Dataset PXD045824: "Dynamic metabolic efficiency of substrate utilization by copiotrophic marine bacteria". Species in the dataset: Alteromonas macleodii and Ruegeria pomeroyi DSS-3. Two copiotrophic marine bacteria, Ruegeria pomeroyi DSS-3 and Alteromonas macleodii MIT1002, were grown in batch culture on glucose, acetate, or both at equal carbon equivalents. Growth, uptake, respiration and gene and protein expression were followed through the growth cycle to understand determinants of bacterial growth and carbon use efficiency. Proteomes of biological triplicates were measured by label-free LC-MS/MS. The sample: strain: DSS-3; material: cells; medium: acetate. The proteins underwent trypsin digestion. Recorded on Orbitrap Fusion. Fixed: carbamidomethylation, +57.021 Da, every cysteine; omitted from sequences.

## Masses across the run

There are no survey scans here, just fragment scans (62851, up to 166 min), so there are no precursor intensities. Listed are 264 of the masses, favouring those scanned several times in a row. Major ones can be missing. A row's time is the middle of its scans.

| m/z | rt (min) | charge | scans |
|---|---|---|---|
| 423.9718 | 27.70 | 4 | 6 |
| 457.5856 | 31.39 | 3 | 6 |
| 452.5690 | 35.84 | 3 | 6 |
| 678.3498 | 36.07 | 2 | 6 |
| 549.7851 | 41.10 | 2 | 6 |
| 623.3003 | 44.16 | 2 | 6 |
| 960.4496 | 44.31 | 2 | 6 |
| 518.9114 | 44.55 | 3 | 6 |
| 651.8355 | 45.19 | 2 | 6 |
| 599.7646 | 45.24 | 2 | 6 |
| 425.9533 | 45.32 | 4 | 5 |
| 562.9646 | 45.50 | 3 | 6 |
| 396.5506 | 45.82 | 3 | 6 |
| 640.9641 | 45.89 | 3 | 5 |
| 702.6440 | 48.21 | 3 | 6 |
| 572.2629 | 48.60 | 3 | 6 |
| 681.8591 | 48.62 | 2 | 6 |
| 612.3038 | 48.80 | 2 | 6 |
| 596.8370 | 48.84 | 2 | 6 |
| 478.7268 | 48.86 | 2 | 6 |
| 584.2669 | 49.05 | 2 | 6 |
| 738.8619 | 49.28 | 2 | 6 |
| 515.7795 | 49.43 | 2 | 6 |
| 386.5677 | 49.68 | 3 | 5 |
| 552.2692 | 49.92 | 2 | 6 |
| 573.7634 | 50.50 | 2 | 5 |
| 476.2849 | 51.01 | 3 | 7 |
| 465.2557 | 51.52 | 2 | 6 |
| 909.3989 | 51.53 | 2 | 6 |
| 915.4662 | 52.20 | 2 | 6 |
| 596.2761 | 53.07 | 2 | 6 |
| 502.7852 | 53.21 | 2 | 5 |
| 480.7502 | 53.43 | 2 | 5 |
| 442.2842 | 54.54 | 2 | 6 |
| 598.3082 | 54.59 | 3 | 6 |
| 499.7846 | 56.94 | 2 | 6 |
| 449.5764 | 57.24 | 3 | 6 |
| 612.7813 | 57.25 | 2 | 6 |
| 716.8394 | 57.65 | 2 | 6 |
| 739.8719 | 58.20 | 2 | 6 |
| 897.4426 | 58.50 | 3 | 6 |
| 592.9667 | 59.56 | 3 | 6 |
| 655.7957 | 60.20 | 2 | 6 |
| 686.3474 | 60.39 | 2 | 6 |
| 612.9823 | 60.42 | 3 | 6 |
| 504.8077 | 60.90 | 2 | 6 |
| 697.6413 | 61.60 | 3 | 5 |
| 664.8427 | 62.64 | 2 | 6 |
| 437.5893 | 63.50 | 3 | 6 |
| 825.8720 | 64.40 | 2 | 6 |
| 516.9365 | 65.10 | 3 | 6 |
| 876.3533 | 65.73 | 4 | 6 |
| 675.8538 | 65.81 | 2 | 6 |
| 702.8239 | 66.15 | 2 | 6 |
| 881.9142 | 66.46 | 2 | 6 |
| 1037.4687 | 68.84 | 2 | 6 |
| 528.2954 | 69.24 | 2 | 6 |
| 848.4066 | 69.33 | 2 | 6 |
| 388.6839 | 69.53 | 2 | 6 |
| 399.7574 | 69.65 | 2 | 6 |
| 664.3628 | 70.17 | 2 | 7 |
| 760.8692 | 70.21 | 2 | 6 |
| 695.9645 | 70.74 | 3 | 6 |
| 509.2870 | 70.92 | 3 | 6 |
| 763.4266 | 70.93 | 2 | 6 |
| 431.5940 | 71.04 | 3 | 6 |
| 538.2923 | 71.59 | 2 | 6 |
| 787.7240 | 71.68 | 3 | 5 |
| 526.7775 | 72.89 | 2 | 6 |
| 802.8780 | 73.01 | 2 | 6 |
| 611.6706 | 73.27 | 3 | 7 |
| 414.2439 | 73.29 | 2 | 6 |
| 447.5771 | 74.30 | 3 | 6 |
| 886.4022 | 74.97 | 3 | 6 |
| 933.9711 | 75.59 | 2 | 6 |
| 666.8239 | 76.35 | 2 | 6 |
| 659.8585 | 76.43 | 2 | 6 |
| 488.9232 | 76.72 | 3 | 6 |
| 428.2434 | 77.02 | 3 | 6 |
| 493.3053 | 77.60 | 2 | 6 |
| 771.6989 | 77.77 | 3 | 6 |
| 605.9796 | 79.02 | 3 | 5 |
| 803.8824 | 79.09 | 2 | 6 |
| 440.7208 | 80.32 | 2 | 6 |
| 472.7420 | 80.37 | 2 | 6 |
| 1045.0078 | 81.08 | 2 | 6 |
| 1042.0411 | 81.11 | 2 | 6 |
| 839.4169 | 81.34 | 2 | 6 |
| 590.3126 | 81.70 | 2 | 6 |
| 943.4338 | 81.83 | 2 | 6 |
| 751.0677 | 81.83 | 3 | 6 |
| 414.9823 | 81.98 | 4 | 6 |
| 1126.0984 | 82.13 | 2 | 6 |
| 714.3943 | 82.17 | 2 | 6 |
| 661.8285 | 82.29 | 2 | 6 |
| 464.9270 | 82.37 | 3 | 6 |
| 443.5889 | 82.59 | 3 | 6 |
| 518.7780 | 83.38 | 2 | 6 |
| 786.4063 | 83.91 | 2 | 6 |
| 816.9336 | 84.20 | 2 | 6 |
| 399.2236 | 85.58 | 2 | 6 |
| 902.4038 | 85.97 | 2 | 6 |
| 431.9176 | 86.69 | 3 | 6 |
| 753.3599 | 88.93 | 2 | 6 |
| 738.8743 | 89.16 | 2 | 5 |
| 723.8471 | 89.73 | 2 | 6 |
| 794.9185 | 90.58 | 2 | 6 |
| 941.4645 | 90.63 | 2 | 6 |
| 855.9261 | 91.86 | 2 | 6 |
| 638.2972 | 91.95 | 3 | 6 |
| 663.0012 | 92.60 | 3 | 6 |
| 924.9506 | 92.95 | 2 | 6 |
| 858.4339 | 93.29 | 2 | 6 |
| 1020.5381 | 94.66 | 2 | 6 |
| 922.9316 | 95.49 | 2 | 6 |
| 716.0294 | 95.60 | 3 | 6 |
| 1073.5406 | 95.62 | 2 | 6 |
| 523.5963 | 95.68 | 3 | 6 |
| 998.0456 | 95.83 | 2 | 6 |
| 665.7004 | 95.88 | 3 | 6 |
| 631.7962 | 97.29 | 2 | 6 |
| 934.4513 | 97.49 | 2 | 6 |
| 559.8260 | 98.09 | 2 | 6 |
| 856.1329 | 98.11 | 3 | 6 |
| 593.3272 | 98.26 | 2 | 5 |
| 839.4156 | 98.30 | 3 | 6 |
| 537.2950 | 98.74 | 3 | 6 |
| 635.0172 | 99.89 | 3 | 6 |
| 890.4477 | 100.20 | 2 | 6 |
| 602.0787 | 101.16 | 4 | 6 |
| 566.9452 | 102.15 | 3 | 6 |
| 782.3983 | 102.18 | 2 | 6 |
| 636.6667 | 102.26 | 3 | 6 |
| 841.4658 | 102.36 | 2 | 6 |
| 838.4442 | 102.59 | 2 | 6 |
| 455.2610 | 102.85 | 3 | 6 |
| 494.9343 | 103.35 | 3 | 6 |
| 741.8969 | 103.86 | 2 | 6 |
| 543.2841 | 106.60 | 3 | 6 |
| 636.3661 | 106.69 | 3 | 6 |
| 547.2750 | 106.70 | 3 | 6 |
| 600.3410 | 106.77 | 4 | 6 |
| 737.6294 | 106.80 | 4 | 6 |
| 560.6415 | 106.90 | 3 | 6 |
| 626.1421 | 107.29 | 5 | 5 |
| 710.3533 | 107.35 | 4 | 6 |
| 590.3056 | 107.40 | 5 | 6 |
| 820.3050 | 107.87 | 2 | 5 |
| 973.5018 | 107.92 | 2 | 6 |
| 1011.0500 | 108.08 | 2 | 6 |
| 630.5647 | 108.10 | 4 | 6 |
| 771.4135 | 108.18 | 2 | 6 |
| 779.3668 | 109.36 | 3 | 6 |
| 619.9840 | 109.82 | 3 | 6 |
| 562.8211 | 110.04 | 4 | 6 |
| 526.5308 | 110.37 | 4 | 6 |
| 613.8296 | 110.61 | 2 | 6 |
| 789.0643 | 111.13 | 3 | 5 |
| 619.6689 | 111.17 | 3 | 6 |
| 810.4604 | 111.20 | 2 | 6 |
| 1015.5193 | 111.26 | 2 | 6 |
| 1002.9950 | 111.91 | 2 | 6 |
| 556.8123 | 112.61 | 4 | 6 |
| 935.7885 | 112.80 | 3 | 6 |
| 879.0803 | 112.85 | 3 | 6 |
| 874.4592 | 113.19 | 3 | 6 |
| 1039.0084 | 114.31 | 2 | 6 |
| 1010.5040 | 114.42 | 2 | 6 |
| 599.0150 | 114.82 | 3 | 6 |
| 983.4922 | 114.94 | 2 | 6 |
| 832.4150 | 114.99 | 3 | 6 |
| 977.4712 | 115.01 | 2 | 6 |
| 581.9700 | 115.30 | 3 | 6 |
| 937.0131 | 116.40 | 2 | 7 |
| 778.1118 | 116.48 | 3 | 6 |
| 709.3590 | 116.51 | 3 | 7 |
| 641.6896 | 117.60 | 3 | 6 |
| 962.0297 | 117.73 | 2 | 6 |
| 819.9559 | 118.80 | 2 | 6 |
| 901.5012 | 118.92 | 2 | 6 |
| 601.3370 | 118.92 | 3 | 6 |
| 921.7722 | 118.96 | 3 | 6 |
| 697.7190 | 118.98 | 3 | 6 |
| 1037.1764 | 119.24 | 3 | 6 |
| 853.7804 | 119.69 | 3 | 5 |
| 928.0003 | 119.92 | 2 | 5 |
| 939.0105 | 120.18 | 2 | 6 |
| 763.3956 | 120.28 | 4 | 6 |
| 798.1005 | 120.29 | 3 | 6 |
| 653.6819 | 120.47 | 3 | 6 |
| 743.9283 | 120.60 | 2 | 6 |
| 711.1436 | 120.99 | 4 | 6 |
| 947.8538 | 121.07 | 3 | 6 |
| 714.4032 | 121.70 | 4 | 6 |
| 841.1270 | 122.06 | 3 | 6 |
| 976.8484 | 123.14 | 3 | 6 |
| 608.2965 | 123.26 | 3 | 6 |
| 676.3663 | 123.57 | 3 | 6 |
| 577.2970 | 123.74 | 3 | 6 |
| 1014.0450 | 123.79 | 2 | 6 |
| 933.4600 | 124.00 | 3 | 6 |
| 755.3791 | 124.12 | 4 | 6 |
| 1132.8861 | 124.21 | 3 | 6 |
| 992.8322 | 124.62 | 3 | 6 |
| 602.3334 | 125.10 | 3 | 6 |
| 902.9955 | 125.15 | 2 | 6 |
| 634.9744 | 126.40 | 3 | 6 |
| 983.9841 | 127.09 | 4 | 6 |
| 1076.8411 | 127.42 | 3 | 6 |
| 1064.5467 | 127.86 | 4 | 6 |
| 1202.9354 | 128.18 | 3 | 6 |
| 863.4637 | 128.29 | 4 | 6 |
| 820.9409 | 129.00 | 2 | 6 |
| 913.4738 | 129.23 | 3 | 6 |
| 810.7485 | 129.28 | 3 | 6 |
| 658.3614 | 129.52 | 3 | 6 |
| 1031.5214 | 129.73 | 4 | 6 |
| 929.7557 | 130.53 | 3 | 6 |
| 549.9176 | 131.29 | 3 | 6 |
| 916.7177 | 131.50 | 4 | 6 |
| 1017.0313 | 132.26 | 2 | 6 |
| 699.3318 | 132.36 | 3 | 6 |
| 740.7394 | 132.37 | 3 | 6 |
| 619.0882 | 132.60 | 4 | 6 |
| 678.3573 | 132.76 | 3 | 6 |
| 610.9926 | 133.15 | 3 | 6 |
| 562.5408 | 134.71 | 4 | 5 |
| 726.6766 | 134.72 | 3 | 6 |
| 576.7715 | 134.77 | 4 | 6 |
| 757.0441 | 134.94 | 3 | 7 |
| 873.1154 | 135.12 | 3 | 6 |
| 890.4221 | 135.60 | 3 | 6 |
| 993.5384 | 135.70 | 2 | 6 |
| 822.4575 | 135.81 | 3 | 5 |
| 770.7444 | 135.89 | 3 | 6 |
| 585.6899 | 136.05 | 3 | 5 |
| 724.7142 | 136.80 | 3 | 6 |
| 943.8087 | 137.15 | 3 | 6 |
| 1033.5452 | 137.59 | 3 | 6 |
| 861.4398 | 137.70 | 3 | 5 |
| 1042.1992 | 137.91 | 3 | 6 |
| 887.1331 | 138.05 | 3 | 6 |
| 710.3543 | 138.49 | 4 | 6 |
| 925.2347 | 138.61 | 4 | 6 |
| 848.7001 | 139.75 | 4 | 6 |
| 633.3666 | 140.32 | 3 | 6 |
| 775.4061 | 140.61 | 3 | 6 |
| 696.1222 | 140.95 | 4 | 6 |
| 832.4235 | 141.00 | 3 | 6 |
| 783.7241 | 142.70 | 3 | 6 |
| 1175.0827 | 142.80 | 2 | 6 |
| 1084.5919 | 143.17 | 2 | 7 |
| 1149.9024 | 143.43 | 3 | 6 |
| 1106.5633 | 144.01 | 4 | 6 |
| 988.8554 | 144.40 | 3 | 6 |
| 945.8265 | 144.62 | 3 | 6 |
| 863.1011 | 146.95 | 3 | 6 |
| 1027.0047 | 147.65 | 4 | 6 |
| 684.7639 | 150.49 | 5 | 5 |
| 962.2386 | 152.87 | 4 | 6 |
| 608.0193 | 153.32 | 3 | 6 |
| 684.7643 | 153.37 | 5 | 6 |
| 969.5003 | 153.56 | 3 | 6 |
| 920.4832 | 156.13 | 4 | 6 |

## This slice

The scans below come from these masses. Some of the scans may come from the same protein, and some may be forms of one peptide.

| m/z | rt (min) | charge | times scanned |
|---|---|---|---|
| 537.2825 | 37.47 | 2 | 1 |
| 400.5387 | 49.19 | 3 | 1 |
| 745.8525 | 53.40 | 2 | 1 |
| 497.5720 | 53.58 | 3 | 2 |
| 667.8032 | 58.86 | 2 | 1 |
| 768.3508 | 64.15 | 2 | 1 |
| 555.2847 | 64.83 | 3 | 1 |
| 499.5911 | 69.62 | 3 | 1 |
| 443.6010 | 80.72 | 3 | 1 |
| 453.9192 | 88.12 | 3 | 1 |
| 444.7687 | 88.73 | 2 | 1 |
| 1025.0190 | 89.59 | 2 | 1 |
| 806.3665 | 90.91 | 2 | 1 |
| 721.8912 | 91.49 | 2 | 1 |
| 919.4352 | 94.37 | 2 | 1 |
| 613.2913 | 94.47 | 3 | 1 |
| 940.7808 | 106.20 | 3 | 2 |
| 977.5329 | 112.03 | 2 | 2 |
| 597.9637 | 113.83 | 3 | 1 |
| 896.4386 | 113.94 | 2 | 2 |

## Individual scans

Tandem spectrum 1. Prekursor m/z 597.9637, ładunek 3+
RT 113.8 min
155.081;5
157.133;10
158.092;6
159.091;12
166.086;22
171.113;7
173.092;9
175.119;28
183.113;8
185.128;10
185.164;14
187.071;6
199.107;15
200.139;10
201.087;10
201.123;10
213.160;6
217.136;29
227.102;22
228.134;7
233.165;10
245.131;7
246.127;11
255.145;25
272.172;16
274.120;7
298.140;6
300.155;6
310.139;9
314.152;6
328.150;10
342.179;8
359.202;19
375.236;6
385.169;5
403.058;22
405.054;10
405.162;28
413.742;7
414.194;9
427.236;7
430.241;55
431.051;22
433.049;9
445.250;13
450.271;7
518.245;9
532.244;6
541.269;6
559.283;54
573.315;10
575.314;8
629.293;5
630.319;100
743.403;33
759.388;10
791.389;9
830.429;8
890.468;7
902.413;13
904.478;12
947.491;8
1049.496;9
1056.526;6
Best hit: MICLPETGFLAEASPR
Match probability: 99%
Close rivals: none
From: Transcriptional regulator, Crp/Fnr family (SPO1335, Q5LTS7)
Peaks accounted for: {"y1 +R": 175.119, "y2 +P": 272.172, "y3 +S": 359.202, "y4 +A": 430.241, "y5 +E": 559.283, "y6 +A": 630.319, "y7 +L": 743.403, "y8 +F": 890.468, "y9 +G": 947.491, "b2 +MI": 245.131, "b3 +C": 405.162, "b4 +L": 518.245, "b8": 902.413, "y1-17": 158.092, "y2-17": 255.145, "y3-17": 342.179, "y5-18": 541.269, "a2": 217.136, "int. LA-28": 157.133, "int. AE-28": 173.092, "int. LA": 185.128, "int. PE-28": 199.107, "int. AE": 201.087, "int. PE": 227.102, "int. IC-28": 246.127, "int. IC": 274.120, "int. PET-18": 310.139, "int. PET": 328.150, "int. PETG": 385.169}

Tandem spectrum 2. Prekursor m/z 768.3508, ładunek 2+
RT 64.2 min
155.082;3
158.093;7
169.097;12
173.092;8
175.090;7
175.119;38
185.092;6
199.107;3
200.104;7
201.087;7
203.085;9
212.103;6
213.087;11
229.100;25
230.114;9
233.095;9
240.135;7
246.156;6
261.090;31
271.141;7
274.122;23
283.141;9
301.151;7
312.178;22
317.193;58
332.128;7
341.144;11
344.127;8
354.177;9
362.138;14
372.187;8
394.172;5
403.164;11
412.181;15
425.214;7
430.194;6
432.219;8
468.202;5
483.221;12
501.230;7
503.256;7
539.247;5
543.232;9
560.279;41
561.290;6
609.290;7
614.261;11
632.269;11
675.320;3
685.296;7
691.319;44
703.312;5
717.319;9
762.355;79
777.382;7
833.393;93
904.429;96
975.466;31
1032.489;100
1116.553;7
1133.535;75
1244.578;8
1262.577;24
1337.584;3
Best hit: AAMETGAAAAMGADAAR
Match probability: 99%
Close rivals: none
From: Haem-binding uptake Tiki superfamily ChaN domain-containing protein (SPO0407, Q5LWD5)
Peaks accounted for: {"y1 +R": 175.119, "y2 +A": 246.156, "y3 +A": 317.193, "y4 +D": 432.219, "y5 +A": 503.256, "y6 +G": 560.279, "y7 +M": 691.319, "y8 +A": 762.355, "y9 +A": 833.393, "y10 +A": 904.429, "y11 +A": 975.466, "y12 +G": 1032.489, "y13 +T": 1133.535, "y14 +E": 1262.577, "b3 +AAM": 274.122, "b4 +E": 403.164, "b7 +TGA": 632.269, "b8 +A": 703.312, "y1-17": 158.093, "y14-18": 1244.578, "b7-18": 614.261, "b8-18": 685.296, "int. AM-28": 175.090, "int. GAA": 200.104, "int. AM": 203.085, "int. TGA-18": 212.103, "int. TGA": 230.114, "int. ME-28": 233.095, "int. ME": 261.090, "int. GAAA": 271.141, "int. TGAA": 301.151, "int. AME": 332.128, "int. MET-18": 344.127, "int. MET": 362.138}

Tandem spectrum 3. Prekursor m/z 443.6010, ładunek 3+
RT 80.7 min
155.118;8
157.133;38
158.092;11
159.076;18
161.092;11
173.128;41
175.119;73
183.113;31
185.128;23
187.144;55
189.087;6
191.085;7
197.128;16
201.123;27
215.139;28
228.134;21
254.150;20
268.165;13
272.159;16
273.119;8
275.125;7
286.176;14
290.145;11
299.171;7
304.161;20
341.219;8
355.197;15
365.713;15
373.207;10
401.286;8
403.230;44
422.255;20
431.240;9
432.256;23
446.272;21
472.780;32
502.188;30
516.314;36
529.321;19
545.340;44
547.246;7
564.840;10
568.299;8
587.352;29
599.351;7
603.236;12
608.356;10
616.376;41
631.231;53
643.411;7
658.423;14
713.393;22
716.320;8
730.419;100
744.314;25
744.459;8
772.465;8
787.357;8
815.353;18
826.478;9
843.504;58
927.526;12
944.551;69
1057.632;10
Best hit: LSALTLNALKER
Match probability: 99%
Close rivals: none
From: Acetyl-CoA acyltransferase/thiolase (SPO2918, Q5LPD0)
Peaks accounted for: {"y1 +R": 175.119, "y2 +E": 304.161, "y3 +K": 432.256, "y4 +L": 545.340, "y5 +A": 616.376, "y6 +N": 730.419, "y6(2+)": 365.713, "y7 +L": 843.504, "y7(2+)": 422.255, "y8 +T": 944.551, "y8(2+)": 472.780, "y9 +L": 1057.632, "y9(2+)": 529.321, "y10(2+) +A": 564.840, "y11(2+) +S": 608.356, "b2 +LS": 201.123, "b3 +A": 272.159, "y1-17": 158.092, "y5-17": 599.351, "y6-17": 713.393, "y7-17": 826.478, "y8-17": 927.526, "b2-18": 183.113, "b3-18": 254.150, "a2": 173.128, "int. AL-28": 157.133, "int. SA": 159.076, "int. AL": 185.128, "int. LT-28": 187.144, "int. LT-18": 197.128, "int. LT": 215.139, "int. LN": 228.134, "int. ALT-18": 268.165, "int. ALT": 286.176, "int. LNA": 299.171, "int. SALT": 373.207}
Probable second peptide in the scan: DRDDELAILDR [z=3] - y2 290.145, y3 403.230, b4 502.188, y4 516.314, y5 587.352, b5 631.231, b6 744.314, b7 815.353

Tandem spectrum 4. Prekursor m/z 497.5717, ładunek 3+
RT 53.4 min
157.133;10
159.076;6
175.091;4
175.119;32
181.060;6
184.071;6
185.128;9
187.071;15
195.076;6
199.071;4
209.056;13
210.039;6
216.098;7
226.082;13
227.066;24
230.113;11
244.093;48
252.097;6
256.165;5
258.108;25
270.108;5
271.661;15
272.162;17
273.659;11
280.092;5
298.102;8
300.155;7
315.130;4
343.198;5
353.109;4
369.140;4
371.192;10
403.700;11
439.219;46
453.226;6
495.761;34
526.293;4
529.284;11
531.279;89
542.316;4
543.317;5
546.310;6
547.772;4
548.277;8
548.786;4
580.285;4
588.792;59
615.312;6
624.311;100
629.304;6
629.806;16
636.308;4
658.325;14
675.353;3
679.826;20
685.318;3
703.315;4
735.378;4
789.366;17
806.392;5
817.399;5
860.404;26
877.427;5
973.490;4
Best hit: DQADALAMESQRR
Match probability: 99%
Close rivals: none
From: Acetyl-CoA acyltransferase/thiolase (SPO2918, Q5LPD0)
Peaks accounted for: {"y1 +R": 175.119, "y4 +SQR": 546.310, "y4(2+)": 273.659, "y5 +E": 675.353, "y6 +M": 806.392, "y6(2+)": 403.700, "y7 +A": 877.427, "y7(2+)": 439.219, "y8(2+) +L": 495.761, "y9(2+) +A": 531.279, "y10(2+) +D": 588.792, "y11(2+) +A": 624.311, "b2 +DQ": 244.093, "b3 +A": 315.130, "b7": 685.318, "y4-17": 529.284, "y5-17": 658.325, "y6-17": 789.366, "y7-17": 860.404, "y8-17": 973.490, "y10-17(2+)": 580.285, "y11-18(2+)": 615.312, "y12-17(2+)": 679.826, "b2-18": 226.082, "b2-17": 227.066, "b3-17": 298.102, "a2": 216.098, "int. AL-28": 157.133, "int. AD-28": 159.076, "int. AL": 185.128, "int. AD": 187.071, "int. ALA": 256.165, "int. ADA": 258.108, "int. DAL": 300.155, "int. ADAL": 371.192}

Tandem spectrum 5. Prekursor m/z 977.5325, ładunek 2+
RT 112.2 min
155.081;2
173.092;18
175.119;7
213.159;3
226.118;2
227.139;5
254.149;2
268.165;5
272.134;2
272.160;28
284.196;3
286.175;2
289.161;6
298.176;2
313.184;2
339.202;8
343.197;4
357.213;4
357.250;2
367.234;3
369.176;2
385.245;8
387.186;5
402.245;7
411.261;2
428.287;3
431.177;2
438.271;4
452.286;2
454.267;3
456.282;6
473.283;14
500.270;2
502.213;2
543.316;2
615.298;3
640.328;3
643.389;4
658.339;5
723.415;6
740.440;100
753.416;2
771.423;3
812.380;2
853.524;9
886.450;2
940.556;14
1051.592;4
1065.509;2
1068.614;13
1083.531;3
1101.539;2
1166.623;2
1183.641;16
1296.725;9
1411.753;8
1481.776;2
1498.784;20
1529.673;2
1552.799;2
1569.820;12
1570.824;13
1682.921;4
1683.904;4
Best hit: TAVLASDLDQSIPGLAINR
Match probability: 99%
Close rivals: none
From: Acetyl-CoA acyltransferase/thiolase (SPO2918, Q5LPD0)
Peaks accounted for: {"y1 +R": 175.119, "y2 +N": 289.161, "y3 +I": 402.245, "y4 +A": 473.283, "y6 +GL": 643.389, "y7 +P": 740.440, "y8 +I": 853.524, "y9 +S": 940.556, "y10 +Q": 1068.614, "y11 +D": 1183.641, "y12 +L": 1296.725, "y13 +D": 1411.753, "y14 +S": 1498.784, "y15 +A": 1569.820, "b2 +TA": 173.092, "b3 +V": 272.160, "b4 +L": 385.245, "b5 +A": 456.282, "b6 +S": 543.316, "b7 +D": 658.339, "b8 +L": 771.423, "b9 +D": 886.450, "b11 +QS": 1101.539, "b15": 1481.776, "y2-17": 272.134, "y7-17": 723.415, "y10-17": 1051.592, "y11-17": 1166.623, "b2-18": 155.081, "b3-18": 254.149, "b4-18": 367.234, "b5-18": 438.271, "b7-18": 640.328, "b8-18": 753.416, "b11-18": 1083.531, "a4": 357.250, "a5": 428.287, "int. VL": 213.159, "int. IPG": 268.165, "int. AVL": 284.196, "int. SIP": 298.176, "int. PGLA": 339.202, "int. LASD": 387.186, "int. SDLD": 431.177, "int. PGLAI": 452.286, "y15 M+1": 1570.824}

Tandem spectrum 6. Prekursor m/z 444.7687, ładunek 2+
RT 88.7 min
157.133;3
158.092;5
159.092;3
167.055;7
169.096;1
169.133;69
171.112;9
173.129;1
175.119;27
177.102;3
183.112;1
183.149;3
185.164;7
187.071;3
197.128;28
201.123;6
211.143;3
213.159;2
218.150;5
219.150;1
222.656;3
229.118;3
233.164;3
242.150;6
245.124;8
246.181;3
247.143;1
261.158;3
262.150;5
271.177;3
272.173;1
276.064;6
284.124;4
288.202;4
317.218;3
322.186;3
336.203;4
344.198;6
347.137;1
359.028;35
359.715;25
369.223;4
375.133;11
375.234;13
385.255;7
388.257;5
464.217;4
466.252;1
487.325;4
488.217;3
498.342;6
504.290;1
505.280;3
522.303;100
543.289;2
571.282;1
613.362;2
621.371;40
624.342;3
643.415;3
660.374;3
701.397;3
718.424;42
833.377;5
Best hit: GIPVFLSR
Match probability: 99%
Close rivals: none
From: Haem-binding uptake Tiki superfamily ChaN domain-containing protein (SPO0407, Q5LWD5)
Peaks accounted for: {"y1 +R": 175.119, "y2 +S": 262.150, "y3 +L": 375.234, "y4 +F": 522.303, "y5 +V": 621.371, "y6 +P": 718.424, "y6(2+)": 359.715, "b2 +GI": 171.112, "y1-17": 158.092, "y2-17": 245.124, "y4-18": 504.290, "y4-17": 505.280, "y6-17": 701.397, "int. PV-28": 169.133, "int. LS-28": 173.129, "int. LS-18": 183.112, "int. IP-28": 183.149, "int. PV": 197.128, "int. LS": 201.123, "int. IP": 211.143, "int. VF-28": 219.150, "int. FL-28": 233.164, "int. VF": 247.143, "int. FL": 261.158, "int. PVF": 344.198}
Probable second peptide in the scan: CDVIAEGVVAAVK [z=3] - y2 246.181, b2 276.064, y3 317.218, b3 375.133, y4 388.257, y5 487.325, b4 488.217, y7 643.415

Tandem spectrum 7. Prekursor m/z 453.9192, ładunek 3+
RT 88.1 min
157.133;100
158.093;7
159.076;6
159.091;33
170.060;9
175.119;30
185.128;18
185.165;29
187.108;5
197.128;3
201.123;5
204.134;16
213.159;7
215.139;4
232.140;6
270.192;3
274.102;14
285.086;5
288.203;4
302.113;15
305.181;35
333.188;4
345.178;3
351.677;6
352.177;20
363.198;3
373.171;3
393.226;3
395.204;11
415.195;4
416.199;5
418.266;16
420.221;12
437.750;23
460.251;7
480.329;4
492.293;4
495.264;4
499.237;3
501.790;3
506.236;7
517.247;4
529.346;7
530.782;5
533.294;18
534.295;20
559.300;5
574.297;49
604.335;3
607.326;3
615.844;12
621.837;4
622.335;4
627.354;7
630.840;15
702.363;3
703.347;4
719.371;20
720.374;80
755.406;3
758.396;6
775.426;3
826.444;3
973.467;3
Best hit: VLSADVMAELRR
Match probability: 99%
Close rivals: none
From: Transcriptional regulator, Crp/Fnr family (SPO1335, Q5LTS7)
Peaks accounted for: {"y1 +R": 175.119, "y6": 775.426, "y7(2+) +V": 437.750, "y8(2+) +D": 495.264, "y9(2+) +A": 530.782, "y10(2+) +S": 574.297, "y11(2+) +L": 630.840, "b2 +VL": 213.159, "y1-17": 158.093, "y5-17": 627.354, "y6-17": 758.396, "y11-18(2+)": 621.837, "a2": 185.165, "int. SAD": 274.102, "int. SADV": 373.171, "y11-18(2+) M+1": 622.335}

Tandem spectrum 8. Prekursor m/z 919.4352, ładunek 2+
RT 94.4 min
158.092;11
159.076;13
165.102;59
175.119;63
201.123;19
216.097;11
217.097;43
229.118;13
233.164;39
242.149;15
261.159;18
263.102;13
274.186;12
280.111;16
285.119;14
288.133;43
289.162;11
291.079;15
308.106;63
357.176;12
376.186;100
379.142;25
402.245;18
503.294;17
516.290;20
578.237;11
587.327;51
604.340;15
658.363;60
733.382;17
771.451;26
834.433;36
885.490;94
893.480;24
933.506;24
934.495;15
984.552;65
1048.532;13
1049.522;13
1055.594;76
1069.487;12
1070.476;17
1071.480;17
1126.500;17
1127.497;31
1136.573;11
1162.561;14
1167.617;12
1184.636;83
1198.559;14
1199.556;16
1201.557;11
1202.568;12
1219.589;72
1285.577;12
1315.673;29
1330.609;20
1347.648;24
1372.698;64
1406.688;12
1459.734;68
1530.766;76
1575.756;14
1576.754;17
Best hit: FCASGMEAVNLAANQVR
Match probability: 99%
Close rivals: none
From: Acetyl-CoA acyltransferase/thiolase (SPO2918, Q5LPD0)
Peaks accounted for: {"y1 +R": 175.119, "y2 +V": 274.186, "y3 +Q": 402.245, "y4 +N": 516.290, "y5 +A": 587.327, "y6 +A": 658.363, "y7 +L": 771.451, "y8 +N": 885.490, "y9 +V": 984.552, "y10 +A": 1055.594, "y11 +E": 1184.636, "y12 +M": 1315.673, "y13 +G": 1372.698, "y14 +S": 1459.734, "y15 +A": 1530.766, "b2 +FC": 308.106, "b3 +A": 379.142, "y1-17": 158.092, "y11-17": 1167.617, "a2": 280.111, "int. AS": 159.076, "int. ASG": 216.097}
Probable second peptide in the scan: IFDLQGNDVTETTLNR [z=2] - b2 261.159, y2 289.162, b3 376.186, y4 503.294, y5 604.340, y6 733.382, y7 834.433, y9 1048.532, y10 1162.561, y11 1219.589, y12 1347.648, y14 1575.756

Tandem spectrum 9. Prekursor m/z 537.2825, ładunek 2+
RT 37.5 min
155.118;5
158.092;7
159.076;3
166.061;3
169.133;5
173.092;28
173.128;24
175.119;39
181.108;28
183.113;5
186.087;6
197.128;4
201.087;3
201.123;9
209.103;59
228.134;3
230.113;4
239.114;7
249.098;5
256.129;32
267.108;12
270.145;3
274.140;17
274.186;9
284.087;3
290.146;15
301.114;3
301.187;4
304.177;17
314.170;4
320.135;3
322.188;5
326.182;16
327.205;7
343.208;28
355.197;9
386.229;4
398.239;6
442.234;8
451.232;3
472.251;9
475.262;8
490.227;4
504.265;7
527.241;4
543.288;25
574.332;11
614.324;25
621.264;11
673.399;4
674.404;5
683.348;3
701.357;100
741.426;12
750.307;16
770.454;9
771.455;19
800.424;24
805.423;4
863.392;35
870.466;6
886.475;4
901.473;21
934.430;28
Best hit: TATVSAAEPAR
Match probability: 99%
Close rivals: none
From: Transcriptional regulator, Crp/Fnr family (SPO1335, Q5LTS7)
Peaks accounted for: {"y1 +R": 175.119, "y3 +PA": 343.208, "y4 +E": 472.251, "y5 +A": 543.288, "y6 +A": 614.324, "y7 +S": 701.357, "y8 +V": 800.424, "y9 +T": 901.473, "b2 +TA": 173.092, "b3 +T": 274.140, "y1-17": 158.092, "y3-17": 326.182, "y7-18": 683.348, "b3-18": 256.129, "b4-18": 355.197, "b5-18": 442.234, "int. SA": 159.076, "int. TV-28": 173.128, "int. TV-18": 183.113, "int. AE": 201.087, "int. TV": 201.123, "int. SAA": 230.113}
Probable second peptide in the scan: HAIEMAEDR [z=2] - b2 209.103, y2 290.146, b3 322.188, b4 451.232, y4 490.227, y5 621.264, y6 750.307, y7 863.392, y8 934.430

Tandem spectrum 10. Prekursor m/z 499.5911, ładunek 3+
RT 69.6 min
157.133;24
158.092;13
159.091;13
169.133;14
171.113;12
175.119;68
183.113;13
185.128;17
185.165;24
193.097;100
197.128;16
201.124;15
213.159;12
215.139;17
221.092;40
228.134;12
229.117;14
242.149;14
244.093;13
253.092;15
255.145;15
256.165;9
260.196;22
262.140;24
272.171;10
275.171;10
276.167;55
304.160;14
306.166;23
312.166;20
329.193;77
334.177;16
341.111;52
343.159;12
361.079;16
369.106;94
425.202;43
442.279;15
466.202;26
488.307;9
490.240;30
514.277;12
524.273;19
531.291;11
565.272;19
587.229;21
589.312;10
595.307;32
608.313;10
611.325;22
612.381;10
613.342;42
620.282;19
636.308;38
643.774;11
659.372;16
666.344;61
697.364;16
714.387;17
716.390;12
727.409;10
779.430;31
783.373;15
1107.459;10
Best hit: GGVHDVAFTNGLGPR
Match probability: 99%
Close rivals: none
From: Extradiol ring-cleavage dioxygenase family protein (SPO3688, Q5LM76)
Peaks accounted for: {"y1 +R": 175.119, "y2 +P": 272.171, "y3 +G": 329.193, "y4 +L": 442.279, "y6 +NG": 613.342, "y7 +T": 714.387, "b5": 466.202, "b6 +V": 565.272, "b7 +A": 636.308, "b8 +F": 783.373, "y1-17": 158.092, "y2-17": 255.145, "y3-17": 312.166, "y7-17": 697.364, "a7": 608.313, "int. GLG": 228.134}

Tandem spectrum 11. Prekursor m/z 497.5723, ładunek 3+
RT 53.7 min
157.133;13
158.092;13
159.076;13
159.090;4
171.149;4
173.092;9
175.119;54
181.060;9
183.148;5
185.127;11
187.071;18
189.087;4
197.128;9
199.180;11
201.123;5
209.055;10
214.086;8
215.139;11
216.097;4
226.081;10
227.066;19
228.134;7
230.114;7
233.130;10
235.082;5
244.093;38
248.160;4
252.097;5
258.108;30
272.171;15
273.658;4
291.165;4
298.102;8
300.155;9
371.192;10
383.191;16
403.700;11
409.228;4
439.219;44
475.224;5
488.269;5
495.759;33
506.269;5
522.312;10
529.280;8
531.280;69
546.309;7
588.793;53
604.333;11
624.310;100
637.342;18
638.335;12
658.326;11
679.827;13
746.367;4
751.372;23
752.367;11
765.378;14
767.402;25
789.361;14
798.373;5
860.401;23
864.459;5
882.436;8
Same precursor as scan 4 and at about the same time. Shared peaks include scan 4's y4, y4(2+), y6(2+), y7(2+), y8(2+), y9(2+), y10(2+) and y11(2+).
Best hit: DQADALAMESQRR
Match probability: 99%
Close rivals: none
From: Acetyl-CoA acyltransferase/thiolase (SPO2918, Q5LPD0)
Peaks accounted for: {"y1 +R": 175.119, "y4 +SQR": 546.309, "y4(2+)": 273.658, "y6(2+) +ME": 403.700, "y7(2+) +A": 439.219, "y8(2+) +L": 495.759, "y9(2+) +A": 531.280, "y10(2+) +D": 588.793, "y11(2+) +A": 624.310, "b2 +DQ": 244.093, "y1-17": 158.092, "y4-17": 529.280, "y5-17": 658.326, "y6-17": 789.361, "y7-17": 860.401, "y12-17(2+)": 679.827, "b2-18": 226.081, "b2-17": 227.066, "b3-17": 298.102, "a2": 216.097, "int. AL-28": 157.133, "int. AD-28": 159.076, "int. AL": 185.127, "int. AD": 187.071, "int. ADA": 258.108, "int. DAL": 300.155, "int. ADAL": 371.192}

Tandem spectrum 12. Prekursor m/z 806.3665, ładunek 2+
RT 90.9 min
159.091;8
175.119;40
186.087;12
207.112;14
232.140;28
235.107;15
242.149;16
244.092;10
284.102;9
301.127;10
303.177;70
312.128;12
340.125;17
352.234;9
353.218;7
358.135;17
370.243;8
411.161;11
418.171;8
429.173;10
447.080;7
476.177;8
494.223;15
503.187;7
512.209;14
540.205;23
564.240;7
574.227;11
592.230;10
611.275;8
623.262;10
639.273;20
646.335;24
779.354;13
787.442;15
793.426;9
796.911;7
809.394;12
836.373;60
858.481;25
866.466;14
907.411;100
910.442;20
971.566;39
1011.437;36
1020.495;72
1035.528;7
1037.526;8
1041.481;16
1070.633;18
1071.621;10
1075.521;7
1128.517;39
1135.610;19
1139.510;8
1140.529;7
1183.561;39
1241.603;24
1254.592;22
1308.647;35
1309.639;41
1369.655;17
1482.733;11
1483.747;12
Best hit: GGAGDAYIAGGVEMMGR
Match probability: 99%
Close rivals: none
From: Acetyl-CoA acyltransferase/thiolase (SPO2918, Q5LPD0)
Peaks accounted for: {"y1 +R": 175.119, "y2 +G": 232.140, "y4 +MM": 494.223, "y5 +E": 623.262, "y7 +GV": 779.354, "y8 +G": 836.373, "y9 +A": 907.411, "y10 +I": 1020.495, "y11 +Y": 1183.561, "y12 +A": 1254.592, "b3 +GGA": 186.087, "b5 +GD": 358.135, "b6 +A": 429.173, "b7 +Y": 592.230, "b5-18": 340.125, "b6-18": 411.161, "b7-18": 574.227, "a7": 564.240, "int. IAG": 242.149, "int. AGD": 244.092}
Probable second peptide in the scan: KLQLSMTYPMSVGR [z=2] - b3 370.243, y6 646.335, y7 809.394, y8 910.442, y9 1041.481, y10 1128.517, y11 1241.603, y12 1369.655, y13 1482.733

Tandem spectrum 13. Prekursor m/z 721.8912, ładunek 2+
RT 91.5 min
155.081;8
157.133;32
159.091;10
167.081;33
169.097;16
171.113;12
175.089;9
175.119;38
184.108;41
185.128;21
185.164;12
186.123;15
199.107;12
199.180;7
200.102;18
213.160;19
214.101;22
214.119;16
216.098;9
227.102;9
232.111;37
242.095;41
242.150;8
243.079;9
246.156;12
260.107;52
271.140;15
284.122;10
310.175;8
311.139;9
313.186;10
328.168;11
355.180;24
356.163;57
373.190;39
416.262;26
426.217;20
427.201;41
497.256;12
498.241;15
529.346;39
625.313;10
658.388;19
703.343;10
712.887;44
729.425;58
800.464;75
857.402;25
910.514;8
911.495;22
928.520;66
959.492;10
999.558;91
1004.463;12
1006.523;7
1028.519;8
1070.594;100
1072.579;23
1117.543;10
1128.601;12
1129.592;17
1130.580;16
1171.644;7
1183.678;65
Best hit: QMLAAQAAEIGLAR
Match probability: 99%
Close rivals: none
From: Transcriptional regulator, Crp/Fnr family (SPO1335, Q5LTS7)
Peaks accounted for: {"y1 +R": 175.119, "y2 +A": 246.156, "y4 +GL": 416.262, "y5 +I": 529.346, "y6 +E": 658.388, "y7 +A": 729.425, "y8 +A": 800.464, "y9 +Q": 928.520, "y10 +A": 999.558, "y11 +A": 1070.594, "y12 +L": 1183.678, "b2 +QM": 260.107, "b3 +L": 373.190, "y9-18": 910.514, "y9-17": 911.495, "b2-18": 242.095, "b2-17": 243.079, "b3-18": 355.180, "b3-17": 356.163, "b4-18": 426.217, "b4-17": 427.201, "b5-18": 497.256, "b5-17": 498.241, "b6-18": 625.313, "a2": 232.111, "parent-18(2+)": 712.887, "int. LA-28": 157.133, "int. IG": 171.113, "int. LA": 185.128, "int. AQ": 200.102, "int. GLA": 242.150, "int. AAQ": 271.140}

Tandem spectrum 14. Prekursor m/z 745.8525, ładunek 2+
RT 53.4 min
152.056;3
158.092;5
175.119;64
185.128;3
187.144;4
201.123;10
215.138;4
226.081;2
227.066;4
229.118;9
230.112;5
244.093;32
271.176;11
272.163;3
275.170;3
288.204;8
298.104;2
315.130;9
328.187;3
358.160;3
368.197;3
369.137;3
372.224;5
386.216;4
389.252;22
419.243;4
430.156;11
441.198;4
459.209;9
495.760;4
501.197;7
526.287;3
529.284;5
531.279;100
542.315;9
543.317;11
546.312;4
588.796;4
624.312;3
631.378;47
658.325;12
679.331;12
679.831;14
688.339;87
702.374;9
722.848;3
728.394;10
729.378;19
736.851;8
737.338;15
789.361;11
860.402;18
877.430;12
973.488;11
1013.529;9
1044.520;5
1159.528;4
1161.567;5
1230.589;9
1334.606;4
The same neutral mass as scan 4, at another charge and at about the same time. Recurring here: that scan's b3, y1, y4, y7, y8(2+), y9(2+), y10(2+) and y11(2+).
Best hit: DQADALAMESQRR
Match probability: 99%
Close rivals: none
From: Acetyl-CoA acyltransferase/thiolase (SPO2918, Q5LPD0)
Peaks accounted for: {"y1 +R": 175.119, "y4 +SQR": 546.312, "y7 +AME": 877.430, "y8(2+) +L": 495.760, "y9(2+) +A": 531.279, "y10(2+) +D": 588.796, "y11(2+) +A": 624.312, "y12(2+) +Q": 688.339, "b2 +DQ": 244.093, "b3 +A": 315.130, "b4 +D": 430.156, "b5 +A": 501.197, "y1-17": 158.092, "y4-17": 529.284, "y5-17": 658.325, "y6-17": 789.361, "y7-17": 860.402, "y8-17": 973.488, "y9-17": 1044.520, "y11-17": 1230.589, "y12-18(2+)": 679.331, "y12-17(2+)": 679.831, "b2-18": 226.081, "b2-17": 227.066, "b3-17": 298.104, "parent-18(2+)": 736.851, "parent-17(2+)": 737.338, "int. AL": 185.128}

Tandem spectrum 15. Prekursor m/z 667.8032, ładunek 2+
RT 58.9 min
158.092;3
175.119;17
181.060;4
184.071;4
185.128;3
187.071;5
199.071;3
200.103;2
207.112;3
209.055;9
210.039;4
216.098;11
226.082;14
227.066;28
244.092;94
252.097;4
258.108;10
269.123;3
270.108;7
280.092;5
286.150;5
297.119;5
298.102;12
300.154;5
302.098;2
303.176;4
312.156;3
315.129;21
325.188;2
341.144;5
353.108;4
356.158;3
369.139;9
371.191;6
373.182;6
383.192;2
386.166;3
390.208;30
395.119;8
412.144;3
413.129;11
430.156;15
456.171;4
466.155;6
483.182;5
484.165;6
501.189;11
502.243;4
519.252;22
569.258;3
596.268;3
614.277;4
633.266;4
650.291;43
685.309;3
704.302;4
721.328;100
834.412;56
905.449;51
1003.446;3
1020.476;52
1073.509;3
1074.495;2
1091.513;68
Relative to scan 14, the neutral mass is about 156.10 Da lighter. Shared peaks include scan 14's b2, b3, b4, b5 and y1. Moved by the same mass: that scan's y4 to 390.208 (y3 here), y7 to 721.328 (y6 here).
Best hit: DQADALAMESQR
Match probability: 99%
Close rivals: none
From: Acetyl-CoA acyltransferase/thiolase (SPO2918, Q5LPD0)
Peaks accounted for: {"y1 +R": 175.119, "y2 +Q": 303.176, "y3 +S": 390.208, "y4 +E": 519.252, "y5 +M": 650.291, "y6 +A": 721.328, "y7 +L": 834.412, "y8 +A": 905.449, "y9 +D": 1020.476, "y10 +A": 1091.513, "b2 +DQ": 244.092, "b3 +A": 315.129, "b4 +D": 430.156, "b5 +A": 501.189, "b6 +L": 614.277, "b7 +A": 685.309, "y1-17": 158.092, "y2-17": 286.150, "y3-17": 373.182, "y5-17": 633.266, "y6-17": 704.302, "y9-17": 1003.446, "y10-18": 1073.509, "y10-17": 1074.495, "b2-18": 226.082, "b2-17": 227.066, "b3-18": 297.119, "b3-17": 298.102, "b4-18": 412.144, "b4-17": 413.129, "b5-18": 483.182, "b5-17": 484.165, "b6-18": 596.268, "a2": 216.098, "int. AL": 185.128, "int. AD": 187.071, "int. QA": 200.103, "int. ADA": 258.108, "int. DAL": 300.154, "int. ADAL": 371.191, "int. QADA": 386.166}

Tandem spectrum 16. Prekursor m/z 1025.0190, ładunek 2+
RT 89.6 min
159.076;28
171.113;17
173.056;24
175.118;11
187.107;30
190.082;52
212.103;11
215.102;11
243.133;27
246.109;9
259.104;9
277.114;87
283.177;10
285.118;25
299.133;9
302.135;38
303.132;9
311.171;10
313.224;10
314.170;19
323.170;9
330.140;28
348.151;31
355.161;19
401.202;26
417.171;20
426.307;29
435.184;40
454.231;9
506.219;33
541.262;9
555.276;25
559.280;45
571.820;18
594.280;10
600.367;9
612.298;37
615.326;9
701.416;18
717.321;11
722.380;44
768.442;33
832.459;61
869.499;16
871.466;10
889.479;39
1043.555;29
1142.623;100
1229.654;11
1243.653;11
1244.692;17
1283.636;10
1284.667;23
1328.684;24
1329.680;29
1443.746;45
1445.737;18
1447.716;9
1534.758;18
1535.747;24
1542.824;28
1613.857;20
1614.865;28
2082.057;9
Best hit: no reliable match
A peptide near this m/z would explain some peaks: KIALSSTMGPGVSVDVASASGN [z=2] - y2 190.082, y3 277.114, b3 313.224, y4 348.151, b4 426.307, y5 435.184, y6 506.219, b6 600.367, b7 701.416, b8 832.459, b9 889.479, b11 1043.555, b12 1142.623, b13 1229.654, b15 1443.746, b16 1542.824, b17 1613.857

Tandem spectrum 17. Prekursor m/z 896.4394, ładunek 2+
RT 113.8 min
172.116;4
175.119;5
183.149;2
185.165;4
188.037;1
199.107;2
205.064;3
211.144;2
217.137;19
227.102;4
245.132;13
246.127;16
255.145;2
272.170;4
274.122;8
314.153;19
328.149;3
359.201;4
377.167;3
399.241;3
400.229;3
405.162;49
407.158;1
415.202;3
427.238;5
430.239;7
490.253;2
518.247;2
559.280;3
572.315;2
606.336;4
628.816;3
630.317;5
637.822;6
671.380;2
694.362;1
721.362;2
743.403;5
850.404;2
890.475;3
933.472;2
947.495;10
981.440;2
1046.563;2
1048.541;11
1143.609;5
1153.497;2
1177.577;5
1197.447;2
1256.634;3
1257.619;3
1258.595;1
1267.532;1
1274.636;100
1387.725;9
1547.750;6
The same neutral mass as scan 1, at another charge and at about the same time. The peaks in common include scan 1's y2, y3, y4, y5, y6, y7, y8 and y9.
Best hit: MICLPETGFLAEASPR
Match probability: 99%
Close rivals: none
From: Transcriptional regulator, Crp/Fnr family (SPO1335, Q5LTS7)
Peaks accounted for: {"y1 +R": 175.119, "y2 +P": 272.170, "y3 +S": 359.201, "y4 +A": 430.239, "y5 +E": 559.280, "y6 +A": 630.317, "y7 +L": 743.403, "y8 +F": 890.475, "y9 +G": 947.495, "y10 +T": 1048.541, "y11 +E": 1177.577, "y12 +P": 1274.636, "y12(2+)": 637.822, "y13 +L": 1387.725, "y13(2+)": 694.362, "y14 +C": 1547.750, "b2 +MI": 245.132, "b3 +C": 405.162, "b4 +L": 518.247, "y2-17": 255.145, "y12-18": 1256.634, "y12-17": 1257.619, "y12-18(2+)": 628.816, "a2": 217.137, "a3": 377.167, "a4": 490.253, "int. LP-28": 183.149, "int. PE-28": 199.107, "int. LP": 211.144, "int. PE": 227.102, "int. IC-28": 246.127, "int. IC": 274.122, "int. PET": 328.149}

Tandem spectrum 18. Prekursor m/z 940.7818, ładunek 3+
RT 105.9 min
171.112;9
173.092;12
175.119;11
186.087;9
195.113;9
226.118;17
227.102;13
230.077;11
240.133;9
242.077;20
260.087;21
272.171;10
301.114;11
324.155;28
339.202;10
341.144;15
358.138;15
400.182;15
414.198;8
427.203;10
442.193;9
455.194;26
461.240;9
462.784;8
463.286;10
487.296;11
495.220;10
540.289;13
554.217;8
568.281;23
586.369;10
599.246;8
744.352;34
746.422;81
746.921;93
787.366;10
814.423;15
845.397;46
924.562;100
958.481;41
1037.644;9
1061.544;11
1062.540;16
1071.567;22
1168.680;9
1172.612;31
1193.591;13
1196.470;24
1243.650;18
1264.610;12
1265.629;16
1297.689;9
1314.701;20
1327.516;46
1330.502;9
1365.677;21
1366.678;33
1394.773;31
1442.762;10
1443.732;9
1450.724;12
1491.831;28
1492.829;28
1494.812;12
Best hit: EADQQAAHCNAMPPEMLPQLVAIQR with an M+2 precursor
Match probability: 90%
Close rivals: none
From: Haem-binding uptake Tiki superfamily ChaN domain-containing protein (SPO0407, Q5LWD5)
Peaks accounted for: {"y1 +R": 175.119, "y4 +AIQ": 487.296, "y5 +V": 586.369, "y8 +PQL": 924.562, "y8(2+)": 462.784, "y9 +L": 1037.644, "y10 +M": 1168.680, "y12 +PE": 1394.773, "y13 +P": 1491.831, "y13(2+)": 746.422, "b11": 1196.470, "b12 +M": 1327.516, "b5-18": 554.217, "a2": 173.092, "int. PPE": 324.155, "int. LPQ": 339.202, "int. MPPE": 455.194, "int. PPEML": 568.281, "y8(2+) M+1": 463.286, "y13(2+) M+1": 746.921, "y13 M+1": 1492.829}

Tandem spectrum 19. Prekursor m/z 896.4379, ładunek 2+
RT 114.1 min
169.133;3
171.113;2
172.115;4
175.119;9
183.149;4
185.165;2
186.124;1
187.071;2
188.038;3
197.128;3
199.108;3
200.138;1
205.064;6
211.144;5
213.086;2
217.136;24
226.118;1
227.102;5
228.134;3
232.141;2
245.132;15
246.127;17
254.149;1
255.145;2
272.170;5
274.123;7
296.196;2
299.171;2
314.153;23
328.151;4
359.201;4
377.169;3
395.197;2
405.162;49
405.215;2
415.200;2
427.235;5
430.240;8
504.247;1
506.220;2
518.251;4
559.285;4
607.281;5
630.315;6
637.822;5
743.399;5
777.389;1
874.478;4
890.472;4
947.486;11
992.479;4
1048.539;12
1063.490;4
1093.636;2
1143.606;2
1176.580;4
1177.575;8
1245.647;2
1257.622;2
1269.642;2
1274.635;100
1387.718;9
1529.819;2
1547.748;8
Same precursor as scan 17 and at about the same time. Recurring here: that scan's y8, y9, y10, y11, y12, y12(2+), y13 and y14.
Best hit: MICLPETGFLAEASPR
Match probability: 99%
Close rivals: none
From: Transcriptional regulator, Crp/Fnr family (SPO1335, Q5LTS7)
Peaks accounted for: {"y1 +R": 175.119, "y2 +P": 272.170, "y3 +S": 359.201, "y4 +A": 430.240, "y5 +E": 559.285, "y6 +A": 630.315, "y7 +L": 743.399, "y8 +F": 890.472, "y9 +G": 947.486, "y10 +T": 1048.539, "y11 +E": 1177.575, "y12 +P": 1274.635, "y12(2+)": 637.822, "y13 +L": 1387.718, "y14 +C": 1547.748, "b2 +MI": 245.132, "b3 +C": 405.162, "b4 +L": 518.251, "y2-17": 255.145, "y12-17": 1257.622, "a2": 217.136, "a3": 377.169, "int. LP-28": 183.149, "int. PE-28": 199.108, "int. LP": 211.144, "int. PE": 227.102, "int. IC-28": 246.127, "int. IC": 274.123, "int. PET": 328.151}

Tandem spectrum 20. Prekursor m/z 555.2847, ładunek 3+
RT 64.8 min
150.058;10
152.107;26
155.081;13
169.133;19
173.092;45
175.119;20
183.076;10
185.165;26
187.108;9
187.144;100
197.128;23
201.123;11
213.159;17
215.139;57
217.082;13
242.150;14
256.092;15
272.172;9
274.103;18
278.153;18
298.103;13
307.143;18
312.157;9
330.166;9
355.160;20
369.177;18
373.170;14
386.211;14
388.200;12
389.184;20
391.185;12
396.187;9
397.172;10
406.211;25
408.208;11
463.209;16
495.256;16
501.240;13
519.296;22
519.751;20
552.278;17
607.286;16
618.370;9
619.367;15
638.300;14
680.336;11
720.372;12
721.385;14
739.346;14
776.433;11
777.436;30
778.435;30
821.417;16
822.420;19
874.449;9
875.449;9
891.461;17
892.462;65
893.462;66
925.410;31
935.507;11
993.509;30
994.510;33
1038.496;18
Best hit: QADVVILGETHDNPR
Match probability: 99%
Close rivals: none
From: Haem-binding uptake Tiki superfamily ChaN domain-containing protein (SPO0407, Q5LWD5)
Peaks accounted for: {"y1 +R": 175.119, "y2 +P": 272.172, "y3 +N": 386.211, "y4 +D": 501.240, "y5 +H": 638.300, "y6 +T": 739.346, "y8 +GE": 925.410, "y8(2+)": 463.209, "y9 +L": 1038.496, "y9(2+)": 519.751, "b2-17": 183.076, "b3-17": 298.103, "b4-18": 396.187, "b4-17": 397.172, "b5-18": 495.256}

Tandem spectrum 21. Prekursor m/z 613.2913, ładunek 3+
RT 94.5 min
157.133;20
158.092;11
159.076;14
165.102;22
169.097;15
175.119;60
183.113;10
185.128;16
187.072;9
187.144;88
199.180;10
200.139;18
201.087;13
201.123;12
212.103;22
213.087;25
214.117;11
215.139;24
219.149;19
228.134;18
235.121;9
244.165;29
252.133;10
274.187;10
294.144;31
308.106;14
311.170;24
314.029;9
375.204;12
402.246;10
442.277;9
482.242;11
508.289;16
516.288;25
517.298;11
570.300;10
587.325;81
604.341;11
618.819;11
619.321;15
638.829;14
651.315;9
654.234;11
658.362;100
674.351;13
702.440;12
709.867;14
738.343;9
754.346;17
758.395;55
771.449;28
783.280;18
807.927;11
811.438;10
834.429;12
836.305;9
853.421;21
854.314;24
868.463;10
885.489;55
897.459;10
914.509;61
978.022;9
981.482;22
The same neutral mass as scan 8, at another charge and at about the same time. Shared peaks include scan 8's y1, y2, y3, y4, y5, y6, y7 and y8.
Best hit: FCASGMEAVNLAANQVR
Match probability: 99%
Close rivals: none
From: Acetyl-CoA acyltransferase/thiolase (SPO2918, Q5LPD0)
Peaks accounted for: {"y1 +R": 175.119, "y2 +V": 274.187, "y3 +Q": 402.246, "y4 +N": 516.288, "y5 +A": 587.325, "y6 +A": 658.362, "y7 +L": 771.449, "y8 +N": 885.489, "b2 +FC": 308.106, "b6": 654.234, "b7 +E": 783.280, "b8 +A": 854.314, "y1-17": 158.092, "y5-17": 570.300, "y8-17": 868.463, "b8-18": 836.305}

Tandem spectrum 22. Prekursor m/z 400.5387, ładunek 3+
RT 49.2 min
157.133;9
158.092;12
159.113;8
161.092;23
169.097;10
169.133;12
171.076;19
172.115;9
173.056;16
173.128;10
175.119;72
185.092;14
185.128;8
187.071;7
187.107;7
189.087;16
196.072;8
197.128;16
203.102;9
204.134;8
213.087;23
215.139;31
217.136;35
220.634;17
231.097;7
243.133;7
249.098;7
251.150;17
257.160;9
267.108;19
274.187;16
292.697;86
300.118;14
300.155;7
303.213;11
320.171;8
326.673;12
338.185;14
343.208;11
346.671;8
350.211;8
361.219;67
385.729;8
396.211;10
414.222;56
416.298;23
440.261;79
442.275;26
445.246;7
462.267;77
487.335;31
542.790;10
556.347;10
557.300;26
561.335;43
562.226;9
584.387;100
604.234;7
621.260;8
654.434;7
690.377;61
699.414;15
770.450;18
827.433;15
Best hit: DGSLHEVTSVR
Match probability: 99%
Close rivals: none
From: Acetyl-CoA acyltransferase/thiolase (SPO2918, Q5LPD0)
Peaks accounted for: {"y1 +R": 175.119, "y2 +V": 274.187, "y3 +S": 361.219, "y4 +T": 462.267, "y5 +V": 561.335, "y6 +E": 690.377, "y7 +H": 827.433, "y7(2+)": 414.222, "y10(2+) +GSL": 542.790, "b2 +DG": 173.056, "y1-17": 158.092, "y2-17": 257.160, "y3-18": 343.208, "b6-18": 621.260}
Probable second peptide in the scan: STELADPALKR [z=3] - b2 189.087, y2 303.213, y3 416.298, y4 487.335, y5 584.387, y6 699.414, y7 770.450

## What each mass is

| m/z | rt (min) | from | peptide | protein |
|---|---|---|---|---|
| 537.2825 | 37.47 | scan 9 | TATVSAAEPAR | Transcriptional regulator, Crp/Fnr family (Q5LTS7) |
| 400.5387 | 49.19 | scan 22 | DGSLHEVTSVR | Acetyl-CoA acyltransferase/thiolase (Q5LPD0) |
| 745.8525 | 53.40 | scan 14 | DQADALAMESQRR | Acetyl-CoA acyltransferase/thiolase (Q5LPD0) |
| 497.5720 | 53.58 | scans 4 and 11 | DQADALAMESQRR | Acetyl-CoA acyltransferase/thiolase (Q5LPD0) |
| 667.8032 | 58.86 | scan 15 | DQADALAMESQR | Acetyl-CoA acyltransferase/thiolase (Q5LPD0) |
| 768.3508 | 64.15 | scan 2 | AAMETGAAAAMGADAAR | Haem-binding uptake Tiki superfamily ChaN domain-containing protein (Q5LWD5) |
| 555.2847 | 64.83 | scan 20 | QADVVILGETHDNPR | Haem-binding uptake Tiki superfamily ChaN domain-containing protein (Q5LWD5) |
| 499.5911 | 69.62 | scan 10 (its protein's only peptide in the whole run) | GGVHDVAFTNGLGPR | Extradiol ring-cleavage dioxygenase family protein (Q5LM76) (rests on one peptide) |
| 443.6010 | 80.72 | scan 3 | LSALTLNALKER | Acetyl-CoA acyltransferase/thiolase (Q5LPD0) |
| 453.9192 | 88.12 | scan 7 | VLSADVMAELRR | Transcriptional regulator, Crp/Fnr family (Q5LTS7) |
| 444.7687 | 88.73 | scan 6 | GIPVFLSR | Haem-binding uptake Tiki superfamily ChaN domain-containing protein (Q5LWD5) |
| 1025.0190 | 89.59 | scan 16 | unknown | - |
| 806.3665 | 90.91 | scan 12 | GGAGDAYIAGGVEMMGR | Acetyl-CoA acyltransferase/thiolase (Q5LPD0) |
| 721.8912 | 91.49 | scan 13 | QMLAAQAAEIGLAR | Transcriptional regulator, Crp/Fnr family (Q5LTS7) |
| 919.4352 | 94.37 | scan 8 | FCASGMEAVNLAANQVR | Acetyl-CoA acyltransferase/thiolase (Q5LPD0) |
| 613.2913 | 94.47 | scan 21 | FCASGMEAVNLAANQVR | Acetyl-CoA acyltransferase/thiolase (Q5LPD0) |
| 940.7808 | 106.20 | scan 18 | EADQQAAHCNAMPPEMLPQLVAIQR with an M+2 precursor | Haem-binding uptake Tiki superfamily ChaN domain-containing protein (Q5LWD5) |
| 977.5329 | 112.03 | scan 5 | TAVLASDLDQSIPGLAINR | Acetyl-CoA acyltransferase/thiolase (Q5LPD0) |
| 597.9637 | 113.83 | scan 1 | MICLPETGFLAEASPR | Transcriptional regulator, Crp/Fnr family (Q5LTS7) |
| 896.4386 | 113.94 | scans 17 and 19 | MICLPETGFLAEASPR | Transcriptional regulator, Crp/Fnr family (Q5LTS7) |

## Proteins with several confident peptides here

- Scans 1, 7, 9, 13, 17 and 19: 4 peptides of Transcriptional regulator, Crp/Fnr family (SPO1335, Q5LTS7). These scans cover residues 1-16, 19-32, 89-99 and 103-114 of its 222 residues.
- Scans 2, 6, 18 and 20: 4 peptides of Haem-binding uptake Tiki superfamily ChaN domain-containing protein (SPO0407, Q5LWD5). These scans cover residues 38-52, 133-149, 165-189 and 224-231 of its 274 residues.
- Scans 3, 4, 5, 8, 11, 12, 14, 15, 21 and 22: 7 peptides of Acetyl-CoA acyltransferase/thiolase (SPO2918, Q5LPD0). These scans cover residues 20-42, 71-123 and 164-176 of its 403 residues.